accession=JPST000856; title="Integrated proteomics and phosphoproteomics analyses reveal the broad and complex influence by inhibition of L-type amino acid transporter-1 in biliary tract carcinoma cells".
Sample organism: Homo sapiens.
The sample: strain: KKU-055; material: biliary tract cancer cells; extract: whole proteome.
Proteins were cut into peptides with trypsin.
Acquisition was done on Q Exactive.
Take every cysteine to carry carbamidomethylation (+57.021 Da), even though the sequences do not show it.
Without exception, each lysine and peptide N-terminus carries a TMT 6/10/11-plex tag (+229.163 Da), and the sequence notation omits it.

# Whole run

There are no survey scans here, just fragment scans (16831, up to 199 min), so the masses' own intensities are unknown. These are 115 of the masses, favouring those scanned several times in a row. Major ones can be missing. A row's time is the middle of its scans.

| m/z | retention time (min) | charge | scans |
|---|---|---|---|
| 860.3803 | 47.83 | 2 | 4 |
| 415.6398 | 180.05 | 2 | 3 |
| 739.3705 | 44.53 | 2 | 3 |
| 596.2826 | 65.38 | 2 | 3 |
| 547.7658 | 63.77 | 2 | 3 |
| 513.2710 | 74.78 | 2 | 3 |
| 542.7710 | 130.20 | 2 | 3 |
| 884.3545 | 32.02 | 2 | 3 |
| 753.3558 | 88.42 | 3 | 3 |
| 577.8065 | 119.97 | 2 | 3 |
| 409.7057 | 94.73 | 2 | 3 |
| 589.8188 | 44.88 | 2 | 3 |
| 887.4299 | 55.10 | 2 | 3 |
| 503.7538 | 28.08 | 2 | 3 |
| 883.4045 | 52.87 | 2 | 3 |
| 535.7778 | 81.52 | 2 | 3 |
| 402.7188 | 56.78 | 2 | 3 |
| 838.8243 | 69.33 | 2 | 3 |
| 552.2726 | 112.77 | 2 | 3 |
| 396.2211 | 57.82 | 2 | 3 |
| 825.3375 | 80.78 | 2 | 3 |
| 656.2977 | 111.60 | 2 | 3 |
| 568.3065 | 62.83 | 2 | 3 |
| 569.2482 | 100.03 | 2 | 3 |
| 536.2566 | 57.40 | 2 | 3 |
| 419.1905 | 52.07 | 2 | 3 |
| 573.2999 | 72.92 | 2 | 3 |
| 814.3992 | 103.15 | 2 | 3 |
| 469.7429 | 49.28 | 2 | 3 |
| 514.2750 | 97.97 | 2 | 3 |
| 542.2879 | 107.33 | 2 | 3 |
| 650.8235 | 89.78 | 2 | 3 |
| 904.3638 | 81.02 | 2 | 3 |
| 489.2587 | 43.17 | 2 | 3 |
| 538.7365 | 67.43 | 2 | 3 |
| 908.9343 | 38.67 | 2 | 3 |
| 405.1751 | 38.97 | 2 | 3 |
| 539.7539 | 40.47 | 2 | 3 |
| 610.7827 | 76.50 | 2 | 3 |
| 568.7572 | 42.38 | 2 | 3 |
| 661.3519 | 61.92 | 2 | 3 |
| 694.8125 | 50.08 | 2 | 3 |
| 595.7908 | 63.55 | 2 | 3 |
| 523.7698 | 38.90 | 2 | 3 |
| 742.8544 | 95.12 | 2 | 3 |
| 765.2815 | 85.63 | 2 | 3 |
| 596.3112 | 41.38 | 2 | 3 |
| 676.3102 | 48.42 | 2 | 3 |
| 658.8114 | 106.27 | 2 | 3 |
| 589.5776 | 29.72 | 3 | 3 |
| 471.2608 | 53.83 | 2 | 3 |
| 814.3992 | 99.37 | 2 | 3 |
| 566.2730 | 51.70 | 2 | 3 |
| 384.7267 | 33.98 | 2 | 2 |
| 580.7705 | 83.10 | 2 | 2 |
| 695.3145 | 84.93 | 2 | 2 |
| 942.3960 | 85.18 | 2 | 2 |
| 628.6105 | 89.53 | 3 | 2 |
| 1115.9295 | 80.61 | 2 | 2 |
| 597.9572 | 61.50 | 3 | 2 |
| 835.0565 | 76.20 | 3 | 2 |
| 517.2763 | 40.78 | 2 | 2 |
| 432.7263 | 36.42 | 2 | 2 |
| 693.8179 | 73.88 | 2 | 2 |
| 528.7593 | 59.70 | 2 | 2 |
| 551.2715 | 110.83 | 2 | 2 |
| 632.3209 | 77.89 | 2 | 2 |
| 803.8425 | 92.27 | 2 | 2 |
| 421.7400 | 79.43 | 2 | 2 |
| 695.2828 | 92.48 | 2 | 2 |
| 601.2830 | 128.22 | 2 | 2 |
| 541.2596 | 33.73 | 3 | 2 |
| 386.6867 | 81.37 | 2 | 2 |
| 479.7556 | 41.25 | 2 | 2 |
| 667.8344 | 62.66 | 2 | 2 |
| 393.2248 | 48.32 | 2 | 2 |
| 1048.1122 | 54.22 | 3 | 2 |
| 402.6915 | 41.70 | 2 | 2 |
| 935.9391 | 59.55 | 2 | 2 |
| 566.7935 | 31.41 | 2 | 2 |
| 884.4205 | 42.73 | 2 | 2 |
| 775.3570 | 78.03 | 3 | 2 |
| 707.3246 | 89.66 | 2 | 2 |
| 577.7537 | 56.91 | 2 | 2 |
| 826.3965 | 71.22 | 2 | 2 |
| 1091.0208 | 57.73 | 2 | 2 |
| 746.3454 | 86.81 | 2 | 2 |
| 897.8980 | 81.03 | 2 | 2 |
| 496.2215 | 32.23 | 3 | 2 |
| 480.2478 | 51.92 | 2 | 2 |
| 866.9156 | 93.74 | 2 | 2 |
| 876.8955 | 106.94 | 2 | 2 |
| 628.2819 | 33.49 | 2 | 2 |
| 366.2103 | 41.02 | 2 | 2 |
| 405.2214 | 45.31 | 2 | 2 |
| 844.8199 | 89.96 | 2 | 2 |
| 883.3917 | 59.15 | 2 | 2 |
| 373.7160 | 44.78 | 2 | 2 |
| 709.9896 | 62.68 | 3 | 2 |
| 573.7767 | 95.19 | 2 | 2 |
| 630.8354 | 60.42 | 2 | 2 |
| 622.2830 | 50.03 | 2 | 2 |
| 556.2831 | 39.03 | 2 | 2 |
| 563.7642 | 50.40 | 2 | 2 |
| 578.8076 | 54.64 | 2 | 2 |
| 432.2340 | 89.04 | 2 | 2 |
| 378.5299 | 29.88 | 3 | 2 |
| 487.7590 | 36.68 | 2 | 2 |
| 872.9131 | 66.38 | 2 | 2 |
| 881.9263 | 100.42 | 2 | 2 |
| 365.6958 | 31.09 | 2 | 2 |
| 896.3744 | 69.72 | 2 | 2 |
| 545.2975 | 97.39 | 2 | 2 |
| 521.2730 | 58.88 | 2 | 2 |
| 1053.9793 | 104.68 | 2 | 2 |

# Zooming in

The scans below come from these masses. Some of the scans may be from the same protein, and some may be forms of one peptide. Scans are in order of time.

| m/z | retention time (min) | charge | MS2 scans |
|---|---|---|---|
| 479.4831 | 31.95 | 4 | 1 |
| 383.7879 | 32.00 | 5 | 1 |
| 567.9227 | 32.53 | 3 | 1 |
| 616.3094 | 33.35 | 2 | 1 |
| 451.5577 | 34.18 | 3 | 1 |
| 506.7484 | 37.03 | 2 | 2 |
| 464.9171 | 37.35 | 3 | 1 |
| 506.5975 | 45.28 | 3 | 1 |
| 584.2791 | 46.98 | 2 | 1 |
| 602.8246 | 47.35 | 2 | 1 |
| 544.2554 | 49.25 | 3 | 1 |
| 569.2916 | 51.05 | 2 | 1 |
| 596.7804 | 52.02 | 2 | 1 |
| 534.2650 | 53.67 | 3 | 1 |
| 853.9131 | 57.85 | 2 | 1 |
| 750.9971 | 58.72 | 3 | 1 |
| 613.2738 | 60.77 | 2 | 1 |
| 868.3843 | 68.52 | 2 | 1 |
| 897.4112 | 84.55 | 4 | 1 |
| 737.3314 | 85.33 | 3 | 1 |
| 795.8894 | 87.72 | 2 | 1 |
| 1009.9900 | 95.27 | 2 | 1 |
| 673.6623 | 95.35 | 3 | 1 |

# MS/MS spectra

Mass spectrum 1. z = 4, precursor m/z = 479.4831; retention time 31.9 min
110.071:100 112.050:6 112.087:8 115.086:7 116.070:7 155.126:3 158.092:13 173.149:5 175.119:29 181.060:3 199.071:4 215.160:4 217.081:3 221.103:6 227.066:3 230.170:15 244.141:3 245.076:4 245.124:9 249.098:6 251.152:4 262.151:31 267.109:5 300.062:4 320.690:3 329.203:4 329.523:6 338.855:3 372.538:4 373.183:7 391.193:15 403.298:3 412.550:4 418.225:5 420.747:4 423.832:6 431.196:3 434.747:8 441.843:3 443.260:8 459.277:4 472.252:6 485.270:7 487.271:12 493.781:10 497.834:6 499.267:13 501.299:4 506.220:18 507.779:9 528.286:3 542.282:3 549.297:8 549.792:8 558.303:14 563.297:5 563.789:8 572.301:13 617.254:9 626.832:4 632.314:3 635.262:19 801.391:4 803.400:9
Peak labels: 175.119 y1, 262.151 y2, 391.193 y3, 506.220 y4, 635.262 y5, 501.299 b2, 251.152 b2^2, 329.203 b3^2, 443.260 b5^2, 507.779 b6^2, 338.855 b6^3, 572.301 b7^2, 158.092 y1-NH3, 244.141 y2-H2O, 245.124 y2-NH3, 373.183 y3-H2O, 617.254 y5-H2O, 320.690 b3-NH3^2, 434.747 b5-NH3^2, 499.267 b6-NH3^2, 563.297 b7-H2O^2, 563.789 b7-NH3^2, 632.314 b8-NH3^2, 199.071 ES-H2O internal, 217.081 ES internal, 227.066 ED-H2O internal, 245.076 ED internal, 249.098 EH-H2O internal, 267.109 EH internal, 110.071 imm. H, 112.087 imm. R-NH3, 230.170 intact tag
First choice: RDRVEEEHEDESR
Confidence: very strong
Protein: Vasculin (GPBP1, Q86WP2)

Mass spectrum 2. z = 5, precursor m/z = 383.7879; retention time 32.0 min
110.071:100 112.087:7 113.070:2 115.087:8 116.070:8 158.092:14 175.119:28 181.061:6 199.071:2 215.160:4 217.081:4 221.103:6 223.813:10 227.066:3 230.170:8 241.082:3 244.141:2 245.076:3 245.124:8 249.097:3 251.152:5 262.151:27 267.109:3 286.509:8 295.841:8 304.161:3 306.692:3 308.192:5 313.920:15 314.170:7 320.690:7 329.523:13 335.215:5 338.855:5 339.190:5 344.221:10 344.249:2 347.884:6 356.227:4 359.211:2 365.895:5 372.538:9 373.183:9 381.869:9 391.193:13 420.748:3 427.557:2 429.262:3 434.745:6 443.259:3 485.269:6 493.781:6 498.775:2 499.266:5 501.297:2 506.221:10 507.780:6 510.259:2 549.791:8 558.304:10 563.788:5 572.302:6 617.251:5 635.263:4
Same neutral mass as scan 1, at another charge and at about the same time. Recurring here: scan 1's b6^2, b6^3, b7^2, y1, y2, y3, y4 and y5.
Peak labels: 175.119 y1, 262.151 y2, 391.193 y3, 506.221 y4, 635.263 y5, 501.297 b2, 251.152 b2^2, 443.259 b5^2, 295.841 b5^3, 507.780 b6^2, 338.855 b6^3, 572.302 b7^2, 381.869 b7^3, 427.557 b8^3, 158.092 y1-NH3, 244.141 y2-H2O, 245.124 y2-NH3, 373.183 y3-H2O, 617.251 y5-H2O, 320.690 b3-NH3^2, 434.745 b5-NH3^2, 498.775 b6-H2O^2, 499.266 b6-NH3^2, 563.788 b7-NH3^2, 199.071 ES-H2O internal, 217.081 ES internal, 227.066 ED-H2O internal, 245.076 ED internal, 249.097 EH-H2O internal, 267.109 EH internal, 110.071 imm. H, 112.087 imm. R-NH3, 230.170 intact tag, 339.190 b6^3 iso1
First choice: RDRVEEEHEDESR
Confidence: very strong
Protein: Vasculin (GPBP1, Q86WP2)

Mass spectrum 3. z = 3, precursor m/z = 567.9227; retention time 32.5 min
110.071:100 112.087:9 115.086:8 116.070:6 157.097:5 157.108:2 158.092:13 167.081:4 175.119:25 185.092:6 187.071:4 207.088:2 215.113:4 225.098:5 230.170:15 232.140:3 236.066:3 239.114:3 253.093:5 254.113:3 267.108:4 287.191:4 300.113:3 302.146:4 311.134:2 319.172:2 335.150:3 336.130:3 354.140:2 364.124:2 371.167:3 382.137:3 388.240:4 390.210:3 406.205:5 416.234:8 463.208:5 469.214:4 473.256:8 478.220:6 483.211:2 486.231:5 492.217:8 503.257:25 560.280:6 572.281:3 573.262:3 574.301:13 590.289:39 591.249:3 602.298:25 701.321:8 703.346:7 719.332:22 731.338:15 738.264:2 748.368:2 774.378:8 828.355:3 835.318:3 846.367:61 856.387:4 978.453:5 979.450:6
Peak labels: 175.119 y1, 232.140 y2, 319.172 y3, 406.205 y4, 503.257 y5, 590.289 y6, 719.332 y7, 856.387 y8, 287.191 b1, 416.234 b2, 473.256 b3, 602.298 b4, 731.338 b5, 846.367 b6, 492.217 b7^2, 157.108 y1-H2O, 158.092 y1-NH3, 215.113 y2-NH3, 302.146 y3-NH3, 486.231 y5-NH3, 572.281 y6-H2O, 573.262 y6-NH3, 701.321 y7-H2O, 828.355 b6-H2O, 483.211 b7-H2O^2, 591.249 b9-H2O^2, 388.240 a2, 574.301 a4, 703.346 a5, 157.097 SP-CO internal, 167.081 SP-H2O internal, 185.092 SP internal, 187.071 EG internal, 225.098 DH-CO internal, 239.114 HE-CO internal, 253.093 DH internal, 267.108 HE internal, 336.130 HES-H2O internal, 354.140 HES internal, 364.124 EDH-H2O internal, 382.137 EDH internal, 110.071 imm. H, 112.087 imm. R-NH3, 230.170 intact tag
First choice: GEGEEDHESPSSGR
Confidence: very strong
Protein: E3 ubiquitin-protein ligase RNF146 (RNF146, Q9NTX7)

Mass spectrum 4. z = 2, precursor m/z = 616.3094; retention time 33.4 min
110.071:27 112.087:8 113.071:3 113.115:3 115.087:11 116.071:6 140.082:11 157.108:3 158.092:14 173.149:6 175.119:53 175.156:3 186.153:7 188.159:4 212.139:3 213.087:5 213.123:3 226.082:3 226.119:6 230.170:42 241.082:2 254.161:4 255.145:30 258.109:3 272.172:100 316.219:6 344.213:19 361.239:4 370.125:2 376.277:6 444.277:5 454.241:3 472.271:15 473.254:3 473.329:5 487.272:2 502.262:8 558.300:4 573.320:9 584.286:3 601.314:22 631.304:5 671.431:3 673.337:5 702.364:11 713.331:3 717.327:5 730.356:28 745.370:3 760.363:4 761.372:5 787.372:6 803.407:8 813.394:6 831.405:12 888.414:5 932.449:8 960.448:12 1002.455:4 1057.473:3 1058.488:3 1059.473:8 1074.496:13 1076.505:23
Peak labels: 175.119 y1, 272.172 y2, 502.262 y4, 631.304 y5, 344.213 b1, 472.271 b2, 601.314 b3, 730.356 b4, 831.405 b5, 960.448 b6, 157.108 y1-H2O, 158.092 y1-NH3, 254.161 y2-H2O, 255.145 y2-NH3, 584.286 b3-NH3, 713.331 b4-NH3, 813.394 b5-H2O, 316.219 a1, 444.277 a2, 573.320 a3, 702.364 a4, 803.407 a5, 932.449 a6, 258.109 QE internal, 112.087 imm. R-NH3, 230.170 intact tag
First choice: NQEETEPR
Confidence: very strong
Protein: Spatacsin (SPG11, Q96JI7)

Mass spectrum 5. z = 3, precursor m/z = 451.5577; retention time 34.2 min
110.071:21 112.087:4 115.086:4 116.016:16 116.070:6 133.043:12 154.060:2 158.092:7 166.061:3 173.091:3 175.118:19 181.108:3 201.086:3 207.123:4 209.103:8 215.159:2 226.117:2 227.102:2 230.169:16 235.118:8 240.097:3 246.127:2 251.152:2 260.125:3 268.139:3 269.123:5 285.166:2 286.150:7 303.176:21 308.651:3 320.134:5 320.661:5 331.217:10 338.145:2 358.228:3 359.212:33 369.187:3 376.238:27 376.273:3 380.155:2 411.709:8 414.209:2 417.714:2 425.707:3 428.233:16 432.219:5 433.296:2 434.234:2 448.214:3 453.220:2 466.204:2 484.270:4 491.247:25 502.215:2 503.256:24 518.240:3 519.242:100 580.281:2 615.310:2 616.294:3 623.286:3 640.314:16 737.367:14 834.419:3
Peak labels: 175.118 y1, 303.176 y2, 432.219 y3, 503.256 y4, 640.314 y5, 320.661 y5^2, 737.367 y6, 369.187 y6^2, 834.419 y7, 417.714 y7^2, 359.212 b1, 519.242 b2, 616.294 b3, 425.707 b5^2, 158.092 y1-NH3, 285.166 y2-H2O, 286.150 y2-NH3, 414.209 y3-H2O, 623.286 y5-NH3, 331.217 a1, 491.247 a2, 173.091 AE-CO internal, 181.108 HA-CO internal, 201.086 AE internal, 207.123 PH-CO internal, 209.103 HA internal, 235.118 PH internal, 320.134 HAE-H2O internal, 338.145 HAE internal, 466.204 HAEQ internal, 110.071 imm. H, 112.087 imm. R-NH3, 133.043 imm. C(cam), 230.169 intact tag
First choice: ECPPHAEQR
Confidence: very strong
Protein: COP9 signalosome complex subunit 7b (COPS7B, Q9H9Q2)

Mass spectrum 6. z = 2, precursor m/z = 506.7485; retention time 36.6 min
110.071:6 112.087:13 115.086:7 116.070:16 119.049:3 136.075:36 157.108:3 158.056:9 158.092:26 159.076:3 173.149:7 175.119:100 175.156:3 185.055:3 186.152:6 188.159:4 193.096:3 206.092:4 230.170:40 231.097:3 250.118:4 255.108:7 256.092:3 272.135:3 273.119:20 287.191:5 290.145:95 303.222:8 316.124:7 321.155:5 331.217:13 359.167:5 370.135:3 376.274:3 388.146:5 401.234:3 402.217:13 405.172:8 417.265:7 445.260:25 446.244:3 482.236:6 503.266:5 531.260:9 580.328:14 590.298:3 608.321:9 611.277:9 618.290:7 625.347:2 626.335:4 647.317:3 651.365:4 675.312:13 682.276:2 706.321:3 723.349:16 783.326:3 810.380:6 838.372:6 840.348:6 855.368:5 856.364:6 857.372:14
Peak labels: 175.119 y1, 482.236 y4, 611.277 y5, 287.191 b1, 402.217 b2, 531.260 b3, 618.290 b4, 675.312 b5, 838.372 b6, 157.108 y1-H2O, 158.092 y1-NH3, 321.155 y2-NH3, 503.266 a3, 590.298 a4, 647.317 a5, 810.380 a6, 112.087 imm. R-NH3, 136.075 imm. Y, 230.170 intact tag
First choice: GDESGYR
Confidence: very strong
Protein: Periphilin-1 (PPHLN1, Q8NEY8)

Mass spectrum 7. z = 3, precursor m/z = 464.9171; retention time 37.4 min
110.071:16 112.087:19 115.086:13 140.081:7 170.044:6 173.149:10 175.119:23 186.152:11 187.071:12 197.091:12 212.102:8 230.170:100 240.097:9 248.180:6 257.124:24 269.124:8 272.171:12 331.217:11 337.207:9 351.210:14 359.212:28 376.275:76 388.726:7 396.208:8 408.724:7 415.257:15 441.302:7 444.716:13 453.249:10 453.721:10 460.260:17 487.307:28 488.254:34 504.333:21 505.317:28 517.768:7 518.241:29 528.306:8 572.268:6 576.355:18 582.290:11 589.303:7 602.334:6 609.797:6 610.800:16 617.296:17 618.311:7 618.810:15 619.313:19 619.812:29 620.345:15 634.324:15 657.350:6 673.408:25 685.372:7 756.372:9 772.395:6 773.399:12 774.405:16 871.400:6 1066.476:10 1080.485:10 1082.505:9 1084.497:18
Peak labels: 376.275 y1, 505.317 y2, 620.345 y3, 388.726 y4^2, 453.249 y5^2, 517.768 y6^2, 359.212 b1, 488.254 b2, 617.296 b3, 773.399 b4, 444.716 b5^2, 487.307 y2-H2O, 602.334 y3-H2O, 756.372 b4-NH3, 871.400 b5-NH3, 331.217 a1, 460.260 a2, 589.303 a3, 112.087 imm. R-NH3, 230.170 intact tag
First choice: EEERDEK
Confidence: very strong
Protein: DNA (cytosine-5)-methyltransferase 1 (DNMT1, P26358) (or a close relative)

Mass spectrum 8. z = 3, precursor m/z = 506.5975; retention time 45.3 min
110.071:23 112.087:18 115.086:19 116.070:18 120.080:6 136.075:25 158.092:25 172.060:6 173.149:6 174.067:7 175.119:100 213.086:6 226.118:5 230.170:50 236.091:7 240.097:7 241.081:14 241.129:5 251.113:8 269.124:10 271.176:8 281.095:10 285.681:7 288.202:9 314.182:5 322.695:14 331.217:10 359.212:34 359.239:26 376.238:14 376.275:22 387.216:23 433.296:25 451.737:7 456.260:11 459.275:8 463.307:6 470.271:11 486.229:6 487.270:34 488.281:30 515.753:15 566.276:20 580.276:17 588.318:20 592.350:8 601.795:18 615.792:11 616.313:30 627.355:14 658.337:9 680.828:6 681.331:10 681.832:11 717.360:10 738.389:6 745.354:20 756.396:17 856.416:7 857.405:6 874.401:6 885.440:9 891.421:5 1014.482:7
Peak labels: 175.119 y1, 288.202 y2, 359.239 y3, 488.281 y4, 322.695 y5^2, 387.216 y6^2, 451.737 y7^2, 359.212 b1, 487.270 b2, 616.313 b3, 745.354 b4, 874.401 b5, 515.753 b6^2, 580.276 b7^2, 615.792 b8^2, 158.092 y1-NH3, 271.176 y2-NH3, 470.271 y4-H2O, 627.355 y5-NH3, 314.182 y5-NH3^2, 756.396 y6-NH3, 885.440 y7-NH3, 1014.482 y8-NH3, 331.217 a1, 459.275 a2, 588.318 a3, 717.360 a4, 486.229 EREA internal, 112.087 imm. R-NH3, 230.170 intact tag
First choice: EQEEEREAIR
Confidence: very strong
Protein: FAS-associated factor 1 (FAF1, Q9UNN5)

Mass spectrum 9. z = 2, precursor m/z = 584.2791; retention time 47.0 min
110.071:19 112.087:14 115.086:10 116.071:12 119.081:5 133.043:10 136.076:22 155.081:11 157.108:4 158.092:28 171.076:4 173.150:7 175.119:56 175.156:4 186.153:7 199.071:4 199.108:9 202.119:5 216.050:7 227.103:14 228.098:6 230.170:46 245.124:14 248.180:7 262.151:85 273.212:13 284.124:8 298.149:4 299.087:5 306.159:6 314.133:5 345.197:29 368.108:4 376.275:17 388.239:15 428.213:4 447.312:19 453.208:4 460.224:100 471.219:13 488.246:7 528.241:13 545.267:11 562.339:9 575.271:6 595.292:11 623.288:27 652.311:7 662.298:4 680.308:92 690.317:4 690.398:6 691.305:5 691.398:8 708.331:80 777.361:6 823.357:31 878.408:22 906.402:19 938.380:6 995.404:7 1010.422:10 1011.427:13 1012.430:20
Peak labels: 175.119 y1, 262.151 y2, 488.246 y4, 545.267 y5, 708.331 y6, 823.357 y7, 345.197 b1, 460.224 b2, 623.288 b3, 680.308 b4, 777.361 b5, 906.402 b6, 157.108 y1-H2O, 158.092 y1-NH3, 245.124 y2-NH3, 471.219 y4-NH3, 528.241 y5-NH3, 690.317 y6-H2O, 691.305 y6-NH3, 662.298 b4-H2O, 595.292 a3, 652.311 a4, 878.408 a6, 575.271 p-H2O^2, 155.081 GP internal, 199.108 PE-CO internal, 227.103 PE internal, 284.124 GPE internal, 314.133 PES internal, 112.087 imm. R-NH3, 136.076 imm. Y, 230.170 intact tag
First choice: DDYGPESR
Confidence: very strong
Protein: DNA-directed RNA polymerase II subunit RPB1 (POLR2A, P24928)

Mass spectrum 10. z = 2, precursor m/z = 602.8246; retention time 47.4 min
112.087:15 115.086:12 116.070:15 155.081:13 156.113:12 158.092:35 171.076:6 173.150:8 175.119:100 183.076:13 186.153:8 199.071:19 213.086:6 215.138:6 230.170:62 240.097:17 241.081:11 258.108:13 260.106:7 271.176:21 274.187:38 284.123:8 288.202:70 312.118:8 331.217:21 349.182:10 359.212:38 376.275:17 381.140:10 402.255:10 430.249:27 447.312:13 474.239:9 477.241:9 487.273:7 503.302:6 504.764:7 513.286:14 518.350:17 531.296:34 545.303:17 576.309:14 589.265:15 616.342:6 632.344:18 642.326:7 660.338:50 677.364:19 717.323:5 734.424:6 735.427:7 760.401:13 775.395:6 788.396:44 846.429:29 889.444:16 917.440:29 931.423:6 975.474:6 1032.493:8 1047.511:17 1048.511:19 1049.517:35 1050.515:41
Peak labels: 175.119 y1, 288.202 y2, 545.303 y4, 775.395 y6, 846.429 y7, 359.212 b1, 430.249 b2, 531.296 b3, 660.338 b4, 788.396 b5, 917.440 b6, 158.092 y1-NH3, 271.176 y2-NH3, 513.286 b3-H2O, 642.326 b4-H2O, 331.217 a1, 402.255 a2, 503.302 a3, 632.344 a4, 760.401 a5, 889.444 a6, 240.097 EQ-H2O internal, 258.108 EQ internal, 112.087 imm. R-NH3, 230.170 intact tag
First choice: EATEQEIR
Confidence: very strong
Protein: RNA-binding protein 4B (RBM4B, Q9BQ04) (or a close relative)

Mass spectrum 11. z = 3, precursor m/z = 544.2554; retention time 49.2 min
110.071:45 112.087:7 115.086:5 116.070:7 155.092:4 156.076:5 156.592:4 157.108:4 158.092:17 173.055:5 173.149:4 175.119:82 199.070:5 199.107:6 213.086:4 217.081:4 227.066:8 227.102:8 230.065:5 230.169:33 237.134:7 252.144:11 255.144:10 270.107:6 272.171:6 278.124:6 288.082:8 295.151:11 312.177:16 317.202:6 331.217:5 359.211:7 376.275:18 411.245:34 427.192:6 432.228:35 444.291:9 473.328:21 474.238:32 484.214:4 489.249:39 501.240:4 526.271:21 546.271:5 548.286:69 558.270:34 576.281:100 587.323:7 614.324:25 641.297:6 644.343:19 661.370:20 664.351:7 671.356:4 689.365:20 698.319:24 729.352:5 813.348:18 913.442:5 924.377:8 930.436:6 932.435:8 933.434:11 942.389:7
Peak labels: 175.119 y1, 312.177 y2, 156.592 y2^2, 411.245 y3, 526.271 y4, 641.297 y5, 698.319 y6, 813.348 y7, 942.389 y8, 317.202 b1, 432.228 b2, 489.249 b3, 576.281 b4, 689.365 b5, 933.434 b7, 157.108 y1-H2O, 158.092 y1-NH3, 295.151 y2-NH3, 924.377 y8-H2O, 558.270 b4-H2O, 671.356 b5-H2O, 548.286 a4, 661.370 a5, 173.055 DG internal, 237.134 VH internal, 288.082 DGD internal, 110.071 imm. H, 112.087 imm. R-NH3, 230.169 intact tag
First choice: SDGSLEDGDDVHR
Confidence: very strong
Protein: Serine incorporator 1 (SERINC1, Q9NRX5)

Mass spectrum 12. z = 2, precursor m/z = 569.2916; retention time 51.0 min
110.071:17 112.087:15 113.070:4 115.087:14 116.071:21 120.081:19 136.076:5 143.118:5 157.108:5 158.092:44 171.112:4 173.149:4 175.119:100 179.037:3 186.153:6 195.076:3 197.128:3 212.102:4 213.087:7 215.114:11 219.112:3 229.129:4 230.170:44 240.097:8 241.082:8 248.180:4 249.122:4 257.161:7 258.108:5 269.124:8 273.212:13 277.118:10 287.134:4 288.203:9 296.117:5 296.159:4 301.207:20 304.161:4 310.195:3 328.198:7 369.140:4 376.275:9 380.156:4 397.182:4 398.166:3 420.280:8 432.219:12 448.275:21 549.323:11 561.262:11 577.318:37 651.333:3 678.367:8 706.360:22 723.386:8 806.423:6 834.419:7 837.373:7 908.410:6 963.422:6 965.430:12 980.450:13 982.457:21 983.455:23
Peak labels: 175.119 y1, 304.161 y2, 432.219 y3, 561.262 y4, 837.373 y6, 301.207 b1, 448.275 b2, 577.318 b3, 706.360 b4, 834.419 b5, 157.108 y1-H2O, 158.092 y1-NH3, 287.134 y2-NH3, 273.212 a1, 420.280 a2, 549.323 a3, 678.367 a4, 806.423 a5, 240.097 EQ-H2O internal, 249.122 FE-CO internal, 258.108 EQ internal, 277.118 FE internal, 112.087 imm. R-NH3, 120.081 imm. F, 230.170 intact tag
First choice: AFEEQER
Confidence: very strong
Protein: Multidrug resistance-associated protein 1 (ABCC1, P33527)

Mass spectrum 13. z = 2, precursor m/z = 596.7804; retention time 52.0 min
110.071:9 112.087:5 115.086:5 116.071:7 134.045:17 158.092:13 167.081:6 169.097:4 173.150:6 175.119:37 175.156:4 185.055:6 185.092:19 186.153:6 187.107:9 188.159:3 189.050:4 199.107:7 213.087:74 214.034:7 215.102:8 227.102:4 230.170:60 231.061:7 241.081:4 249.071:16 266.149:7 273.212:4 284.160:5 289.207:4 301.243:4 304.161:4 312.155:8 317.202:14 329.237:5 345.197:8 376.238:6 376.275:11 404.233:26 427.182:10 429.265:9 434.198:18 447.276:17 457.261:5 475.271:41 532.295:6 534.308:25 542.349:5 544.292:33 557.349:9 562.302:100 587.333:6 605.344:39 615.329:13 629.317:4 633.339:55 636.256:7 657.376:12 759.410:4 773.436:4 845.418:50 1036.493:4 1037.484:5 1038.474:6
Peak labels: 134.045 y1, 249.071 y2, 317.202 b1, 404.233 b2, 475.271 b3, 562.302 b4, 633.339 b5, 845.418 b7, 231.061 y2-H2O, 457.261 b3-H2O, 544.292 b4-H2O, 615.329 b5-H2O, 289.207 a1, 376.238 a2, 447.276 a3, 534.308 a4, 605.344 a5, 169.097 AP internal, 185.092 PD-CO internal, 187.107 DV-CO internal, 213.087 PD internal, 215.102 DV internal, 312.155 PDV internal, 427.182 PDVD internal, 230.170 intact tag
First choice: SSASAPDVDD
Confidence: very strong
Protein: SERPINE1 mRNA-binding protein 1 (SERBP1, Q8NC51)

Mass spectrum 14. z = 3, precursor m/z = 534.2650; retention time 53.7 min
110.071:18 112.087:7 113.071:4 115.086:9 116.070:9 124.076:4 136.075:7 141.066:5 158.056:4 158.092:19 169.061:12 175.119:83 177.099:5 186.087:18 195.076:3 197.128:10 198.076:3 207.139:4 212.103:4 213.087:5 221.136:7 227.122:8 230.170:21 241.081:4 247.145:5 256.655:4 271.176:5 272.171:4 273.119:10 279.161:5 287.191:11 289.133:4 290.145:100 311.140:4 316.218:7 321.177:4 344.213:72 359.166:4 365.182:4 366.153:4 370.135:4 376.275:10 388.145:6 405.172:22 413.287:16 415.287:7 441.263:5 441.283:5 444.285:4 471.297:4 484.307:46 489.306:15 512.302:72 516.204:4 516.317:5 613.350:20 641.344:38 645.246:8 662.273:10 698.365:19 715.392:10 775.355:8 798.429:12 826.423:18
Peak labels: 175.119 y1, 290.145 y2, 405.172 y3, 662.273 y5, 775.355 y6, 287.191 b1, 344.213 b2, 441.263 b3, 512.302 b4, 641.344 b5, 698.365 b6, 826.423 b7, 158.092 y1-NH3, 273.119 y2-NH3, 388.145 y3-NH3, 516.204 y4-H2O, 645.246 y5-NH3, 316.218 a2, 484.307 a4, 613.350 a5, 798.429 a7, 186.087 GQ internal, 112.087 imm. R-NH3, 230.170 intact tag
First choice: GGPAEGQLQEN(+0.98)DR
Confidence: very strong
Protein: Tight junction protein 1 (TJP1, Q07157)

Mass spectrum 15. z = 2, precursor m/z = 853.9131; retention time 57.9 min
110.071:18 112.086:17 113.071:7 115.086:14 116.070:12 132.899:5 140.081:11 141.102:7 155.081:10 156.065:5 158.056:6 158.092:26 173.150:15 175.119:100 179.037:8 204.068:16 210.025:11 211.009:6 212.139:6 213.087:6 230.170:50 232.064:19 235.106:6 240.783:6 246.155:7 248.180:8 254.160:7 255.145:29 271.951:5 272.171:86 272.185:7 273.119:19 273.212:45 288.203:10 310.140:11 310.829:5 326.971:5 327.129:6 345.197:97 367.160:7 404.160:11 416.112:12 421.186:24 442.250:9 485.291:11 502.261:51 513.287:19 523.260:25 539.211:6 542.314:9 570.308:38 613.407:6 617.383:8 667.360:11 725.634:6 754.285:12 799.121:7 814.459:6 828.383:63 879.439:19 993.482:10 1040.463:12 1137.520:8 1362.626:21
Peak labels: 175.119 y1, 272.171 y2, 502.261 y4, 828.383 y8, 1040.463 y10, 1137.520 y11, 1362.626 y14, 345.197 b1, 442.250 b2, 513.287 b3, 570.308 b4, 667.360 b5, 879.439 b7, 993.482 b9, 158.092 y1-NH3, 254.160 y2-H2O, 255.145 y2-NH3, 485.291 a3, 542.314 a4, 155.081 GP internal, 213.087 PD internal, 310.140 PPD internal, 327.129 PDGG internal, 367.160 GPPD internal, 539.211 PDGGPD internal, 112.086 imm. R-NH3, 230.170 intact tag
First choice: DPAGPPDGGPDTEPR
Confidence: very strong
Protein: Solute carrier family 38 member 10 (SLC38A10, Q9HBR0)

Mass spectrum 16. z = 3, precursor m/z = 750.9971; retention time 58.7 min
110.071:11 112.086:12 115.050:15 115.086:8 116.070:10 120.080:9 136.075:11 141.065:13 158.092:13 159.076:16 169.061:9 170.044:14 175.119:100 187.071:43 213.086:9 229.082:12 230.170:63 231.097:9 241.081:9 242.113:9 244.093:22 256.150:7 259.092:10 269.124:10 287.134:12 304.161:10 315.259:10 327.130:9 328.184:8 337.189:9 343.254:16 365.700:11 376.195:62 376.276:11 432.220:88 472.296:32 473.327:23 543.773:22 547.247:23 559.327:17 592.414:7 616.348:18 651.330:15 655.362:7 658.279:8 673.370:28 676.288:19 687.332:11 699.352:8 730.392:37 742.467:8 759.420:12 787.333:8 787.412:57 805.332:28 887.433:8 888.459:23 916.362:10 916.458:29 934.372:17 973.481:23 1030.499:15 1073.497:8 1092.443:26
Peak labels: 175.119 y1, 304.161 y2, 432.220 y4, 547.247 y5, 676.288 y6, 805.332 y7, 934.372 y8, 1092.443 y10, 343.254 b1, 472.296 b2, 559.327 b3, 616.348 b4, 673.370 b5, 730.392 b6, 787.412 b7, 916.458 b8, 973.481 b9, 1030.499 b10, 158.092 y1-NH3, 287.134 y2-NH3, 658.279 y6-H2O, 916.362 y8-H2O, 655.362 b5-H2O, 315.259 a1, 759.420 a7, 888.459 a8, 115.050 GG internal, 141.065 GT-H2O internal, 159.076 GT internal, 169.061 GE-H2O internal, 187.071 GE internal, 213.086 TE-H2O internal, 231.097 TE internal, 241.081 EE-H2O internal, 244.093 GGE internal, 259.092 EE internal, 112.086 imm. R-NH3, 230.170 intact tag
First choice: LESGGGGEGGEGTEEEDGAER
Confidence: very strong
Protein: Protein arginine N-methyltransferase 6 (PRMT6, Q96LA8)

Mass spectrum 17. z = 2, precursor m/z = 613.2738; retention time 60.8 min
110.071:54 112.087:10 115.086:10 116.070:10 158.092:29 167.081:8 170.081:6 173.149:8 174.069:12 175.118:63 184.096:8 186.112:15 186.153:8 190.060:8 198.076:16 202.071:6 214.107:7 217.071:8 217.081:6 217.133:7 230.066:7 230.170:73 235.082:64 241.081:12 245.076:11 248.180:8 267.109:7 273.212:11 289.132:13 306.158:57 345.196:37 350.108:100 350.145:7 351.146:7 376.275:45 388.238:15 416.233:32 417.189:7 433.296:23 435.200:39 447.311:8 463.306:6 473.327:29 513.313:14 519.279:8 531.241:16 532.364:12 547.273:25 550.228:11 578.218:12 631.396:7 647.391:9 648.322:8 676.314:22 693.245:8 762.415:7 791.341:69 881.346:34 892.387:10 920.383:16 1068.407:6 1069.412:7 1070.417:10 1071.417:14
Peak labels: 175.118 y1, 306.158 y2, 435.200 y3, 550.228 y4, 881.346 y7, 345.196 b1, 416.233 b2, 547.273 b3, 676.314 b4, 791.341 b5, 920.383 b6, 158.092 y1-NH3, 289.132 y2-NH3, 417.189 y3-H2O, 388.238 a2, 519.279 a3, 648.322 a4, 892.387 a6, 112.087 imm. R-NH3, 230.170 intact tag
First choice: DAMEN(+0.98)EMR
Confidence: very strong
Protein: MICOS complex subunit MIC60 (IMMT, Q16891)

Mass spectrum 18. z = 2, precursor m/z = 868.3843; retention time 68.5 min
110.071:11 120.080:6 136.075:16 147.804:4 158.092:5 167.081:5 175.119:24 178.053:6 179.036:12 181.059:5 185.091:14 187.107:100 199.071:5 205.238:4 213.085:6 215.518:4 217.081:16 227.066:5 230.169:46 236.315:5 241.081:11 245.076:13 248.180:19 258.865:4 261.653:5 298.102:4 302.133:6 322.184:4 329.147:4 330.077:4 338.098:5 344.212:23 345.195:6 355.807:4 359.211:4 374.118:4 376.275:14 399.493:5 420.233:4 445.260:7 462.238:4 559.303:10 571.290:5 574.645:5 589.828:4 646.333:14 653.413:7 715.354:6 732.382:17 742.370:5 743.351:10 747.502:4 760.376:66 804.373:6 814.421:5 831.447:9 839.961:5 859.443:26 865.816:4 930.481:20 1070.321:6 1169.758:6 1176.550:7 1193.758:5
Peak labels: 187.107 y2, 302.133 y3, 344.212 b1, 445.260 b2, 559.303 b3, 646.333 b4, 760.376 b5, 859.443 b6, 930.481 b7, 1176.550 b9, 742.370 b5-H2O, 743.351 b5-NH3, 732.382 a5, 831.447 a6, 185.091 DP-CO internal, 213.085 DP internal, 217.081 DE-CO internal, 227.066 DE-H2O internal, 245.076 DE internal, 374.118 DEE internal, 230.169 intact tag
First choice: NTNSNVAMDEEDPA
Confidence: very strong
Protein: DNA-directed RNA polymerase III subunit RPC9 (CRCP, O75575)

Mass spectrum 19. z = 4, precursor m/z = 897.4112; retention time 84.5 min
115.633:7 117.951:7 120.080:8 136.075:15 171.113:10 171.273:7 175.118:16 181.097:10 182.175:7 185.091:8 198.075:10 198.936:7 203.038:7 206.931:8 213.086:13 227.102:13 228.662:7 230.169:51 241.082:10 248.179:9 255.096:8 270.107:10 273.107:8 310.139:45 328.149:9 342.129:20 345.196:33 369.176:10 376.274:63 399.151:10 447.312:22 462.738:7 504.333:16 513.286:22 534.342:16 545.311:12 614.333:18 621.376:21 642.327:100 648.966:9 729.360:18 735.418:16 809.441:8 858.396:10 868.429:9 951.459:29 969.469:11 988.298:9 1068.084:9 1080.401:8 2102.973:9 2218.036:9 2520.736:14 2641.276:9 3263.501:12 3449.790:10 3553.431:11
Peak labels: 376.274 y1, 447.312 y2, 534.342 y3, 621.376 y4, 735.418 y5, 345.196 b1, 513.286 b3, 642.327 b4, 868.429 b6, 969.469 b7, 951.459 b7-H2O, 614.333 a4, 270.107 PDG internal, 310.139 PET-H2O internal, 328.149 PET internal, 342.129 PED internal, 369.176 VPDG internal, 399.151 PDGE internal, 230.169 intact tag
First choice: DPAEPETVPDGETPEDENPTEEGADNSSAK at M+1
Confidence: strong
Protein: Probable RNA-binding protein 19 (RBM19, Q9Y4C8)

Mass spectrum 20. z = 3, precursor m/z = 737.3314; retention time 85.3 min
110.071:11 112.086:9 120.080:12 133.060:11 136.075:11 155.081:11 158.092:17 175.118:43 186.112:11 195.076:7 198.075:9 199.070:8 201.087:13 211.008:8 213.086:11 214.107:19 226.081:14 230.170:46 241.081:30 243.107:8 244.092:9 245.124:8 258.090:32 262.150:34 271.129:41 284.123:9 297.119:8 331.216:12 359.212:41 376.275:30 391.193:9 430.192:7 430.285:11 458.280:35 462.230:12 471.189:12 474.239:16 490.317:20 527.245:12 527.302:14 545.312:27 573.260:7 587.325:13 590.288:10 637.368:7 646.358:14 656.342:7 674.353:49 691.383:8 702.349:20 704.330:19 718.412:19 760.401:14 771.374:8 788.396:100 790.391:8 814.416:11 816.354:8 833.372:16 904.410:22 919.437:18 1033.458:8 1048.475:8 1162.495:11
Peak labels: 175.118 y1, 262.150 y2, 391.193 y3, 462.230 y4, 590.288 y5, 704.330 y6, 833.372 y7, 904.410 y8, 1033.458 y9, 1162.495 y10, 359.212 b1, 458.280 b2, 545.312 b3, 674.353 b4, 788.396 b5, 919.437 b6, 1048.475 b7, 158.092 y1-NH3, 245.124 y2-NH3, 573.260 y5-NH3, 527.302 b3-H2O, 656.342 b4-H2O, 771.374 b5-NH3, 331.216 a1, 430.285 a2, 646.358 a4, 760.401 a5, 201.087 EA internal, 226.081 EN-H2O internal, 243.107 NQ internal, 244.092 EN internal, 430.192 VSEN internal, 112.086 imm. R-NH3, 230.170 intact tag
First choice: EVSENMEEEAENQAESR
Confidence: very strong
Protein: Nuclear autoantigenic sperm protein (NASP, P49321)

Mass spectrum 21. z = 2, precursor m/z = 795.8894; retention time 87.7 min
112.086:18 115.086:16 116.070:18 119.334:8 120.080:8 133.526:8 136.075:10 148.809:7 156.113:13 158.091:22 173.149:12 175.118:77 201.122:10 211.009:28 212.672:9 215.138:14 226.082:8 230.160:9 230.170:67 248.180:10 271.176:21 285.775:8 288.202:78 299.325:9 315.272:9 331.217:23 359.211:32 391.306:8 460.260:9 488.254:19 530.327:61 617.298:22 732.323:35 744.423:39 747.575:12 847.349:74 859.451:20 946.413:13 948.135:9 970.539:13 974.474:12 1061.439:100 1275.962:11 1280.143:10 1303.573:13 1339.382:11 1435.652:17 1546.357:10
Peak labels: 175.118 y1, 288.202 y2, 530.327 y4, 744.423 y6, 859.451 y7, 974.474 y8, 359.211 b1, 488.254 b2, 617.298 b3, 732.323 b4, 847.349 b5, 946.413 b6, 1061.439 b7, 1303.573 b9, 158.091 y1-NH3, 271.176 y2-NH3, 331.217 a1, 460.260 a2, 112.086 imm. R-NH3, 230.170 intact tag
First choice: EEEDDVDLELR
Confidence: very strong
Protein: Pre-mRNA-splicing factor SYF1 (XAB2, Q9HCS7)

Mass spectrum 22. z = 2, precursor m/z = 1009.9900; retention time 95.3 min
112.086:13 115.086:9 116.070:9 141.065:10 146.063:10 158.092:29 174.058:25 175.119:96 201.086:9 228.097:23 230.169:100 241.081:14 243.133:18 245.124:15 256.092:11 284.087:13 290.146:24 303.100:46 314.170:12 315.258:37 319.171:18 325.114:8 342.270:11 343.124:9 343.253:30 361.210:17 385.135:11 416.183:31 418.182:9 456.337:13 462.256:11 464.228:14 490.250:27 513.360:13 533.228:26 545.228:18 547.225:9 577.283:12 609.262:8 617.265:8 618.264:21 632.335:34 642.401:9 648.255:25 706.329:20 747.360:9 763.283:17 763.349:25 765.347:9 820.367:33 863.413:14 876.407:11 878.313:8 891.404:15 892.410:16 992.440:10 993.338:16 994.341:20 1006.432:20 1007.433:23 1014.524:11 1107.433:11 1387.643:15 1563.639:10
Peak labels: 175.119 y1, 319.171 y3, 632.335 y6, 747.360 y7, 876.407 y8, 1563.639 y14, 343.253 b1, 456.337 b2, 513.360 b3, 642.401 b4, 1014.524 b7, 1387.643 b10, 158.092 y1-NH3, 315.258 a1, 314.170 LAE internal, 112.086 imm. R-NH3, 230.169 intact tag
First choice: ILGENEEEEDLAESGR
Confidence: very strong
Protein: Probable RNA-binding protein 19 (RBM19, Q9Y4C8)

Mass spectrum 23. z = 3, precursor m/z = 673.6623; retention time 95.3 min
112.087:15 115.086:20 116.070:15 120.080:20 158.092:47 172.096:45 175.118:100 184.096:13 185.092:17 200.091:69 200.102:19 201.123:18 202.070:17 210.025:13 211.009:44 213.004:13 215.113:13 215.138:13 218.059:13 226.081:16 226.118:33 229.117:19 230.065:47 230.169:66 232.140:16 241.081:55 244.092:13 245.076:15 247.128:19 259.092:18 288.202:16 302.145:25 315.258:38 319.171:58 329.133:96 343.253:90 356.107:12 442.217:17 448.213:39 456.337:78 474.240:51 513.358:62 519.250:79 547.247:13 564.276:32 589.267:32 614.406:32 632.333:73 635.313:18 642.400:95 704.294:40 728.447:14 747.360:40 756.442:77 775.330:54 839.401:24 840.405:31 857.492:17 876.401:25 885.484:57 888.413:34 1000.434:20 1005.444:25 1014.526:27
Same neutral mass as scan 22, in a different charge state and at about the same time. Shared peaks include that scan's b3, b4, b7, y1, y3, y6, y7 and y8.
Peak labels: 175.118 y1, 232.140 y2, 319.171 y3, 448.213 y4, 519.250 y5, 632.333 y6, 747.360 y7, 876.401 y8, 1005.444 y9, 343.253 b1, 456.337 b2, 513.358 b3, 642.400 b4, 756.442 b5, 885.484 b6, 1014.526 b7, 158.092 y1-NH3, 215.113 y2-NH3, 302.145 y3-NH3, 315.258 a1, 614.406 a4, 728.447 a5, 857.492 a6, 201.123 DL-CO internal, 226.081 EN-H2O internal, 229.117 DL internal, 241.081 EE-H2O internal, 244.092 EN internal, 245.076 ED internal, 259.092 EE internal, 112.087 imm. R-NH3, 230.169 intact tag
First choice: ILGENEEEEDLAESGR
Confidence: very strong
Protein: Probable RNA-binding protein 19 (RBM19, Q9Y4C8)

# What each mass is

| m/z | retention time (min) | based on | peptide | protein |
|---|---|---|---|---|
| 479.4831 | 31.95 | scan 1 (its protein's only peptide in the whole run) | RDRVEEEHEDESR | GPBP1 (rests on one peptide) |
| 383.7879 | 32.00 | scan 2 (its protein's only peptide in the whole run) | RDRVEEEHEDESR | GPBP1 (rests on one peptide) |
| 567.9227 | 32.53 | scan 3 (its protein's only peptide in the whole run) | GEGEEDHESPSSGR | RNF146 (rests on one peptide) |
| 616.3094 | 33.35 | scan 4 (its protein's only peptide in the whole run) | NQEETEPR | SPG11 (rests on one peptide) |
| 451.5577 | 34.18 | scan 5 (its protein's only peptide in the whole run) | ECPPHAEQR | COPS7B (rests on one peptide) |
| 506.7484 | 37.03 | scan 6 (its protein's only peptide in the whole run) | GDESGYR | PPHLN1 (rests on one peptide) |
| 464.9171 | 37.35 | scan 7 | EEERDEK | DNMT1 (or a close relative) |
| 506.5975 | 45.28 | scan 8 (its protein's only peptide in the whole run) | EQEEEREAIR | FAF1 (rests on one peptide) |
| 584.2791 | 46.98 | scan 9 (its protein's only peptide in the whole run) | DDYGPESR | POLR2A (rests on one peptide) |
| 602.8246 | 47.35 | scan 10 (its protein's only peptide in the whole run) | EATEQEIR | RBM4B (or a close relative) (rests on one peptide) |
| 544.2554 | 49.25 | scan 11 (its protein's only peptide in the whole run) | SDGSLEDGDDVHR | SERINC1 (rests on one peptide) |
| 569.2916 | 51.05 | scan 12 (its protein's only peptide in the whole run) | AFEEQER | ABCC1 (rests on one peptide) |
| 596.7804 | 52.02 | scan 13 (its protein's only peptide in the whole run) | SSASAPDVDD | SERBP1 (rests on one peptide) |
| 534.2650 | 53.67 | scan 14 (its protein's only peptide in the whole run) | GGPAEGQLQEN(+0.98)DR | TJP1 (rests on one peptide) |
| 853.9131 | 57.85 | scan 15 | DPAGPPDGGPDTEPR | SLC38A10 |
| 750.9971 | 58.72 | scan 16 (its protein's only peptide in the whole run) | LESGGGGEGGEGTEEEDGAER | PRMT6 (rests on one peptide) |
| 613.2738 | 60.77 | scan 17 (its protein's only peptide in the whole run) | DAMEN(+0.98)EMR | IMMT (rests on one peptide) |
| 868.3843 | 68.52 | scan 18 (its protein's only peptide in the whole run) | NTNSNVAMDEEDPA | CRCP (rests on one peptide) |
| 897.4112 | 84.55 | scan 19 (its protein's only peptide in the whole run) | DPAEPETVPDGETPEDENPTEEGADNSSAK at M+1 | RBM19 (rests on one peptide) |
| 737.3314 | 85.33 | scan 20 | EVSENMEEEAENQAESR | NASP |
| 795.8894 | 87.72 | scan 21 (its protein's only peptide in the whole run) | EEEDDVDLELR | XAB2 (rests on one peptide) |
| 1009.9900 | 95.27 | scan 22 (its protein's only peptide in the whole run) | ILGENEEEEDLAESGR | RBM19 (rests on one peptide) |
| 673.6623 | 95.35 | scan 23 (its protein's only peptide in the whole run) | ILGENEEEEDLAESGR | RBM19 (rests on one peptide) |

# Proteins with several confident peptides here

- Scans 19, 22 and 23: 2 peptides of Probable RNA-binding protein 19 (RBM19, Q9Y4C8). These scans cover residues 388-403 and 683-712 of its 960 residues.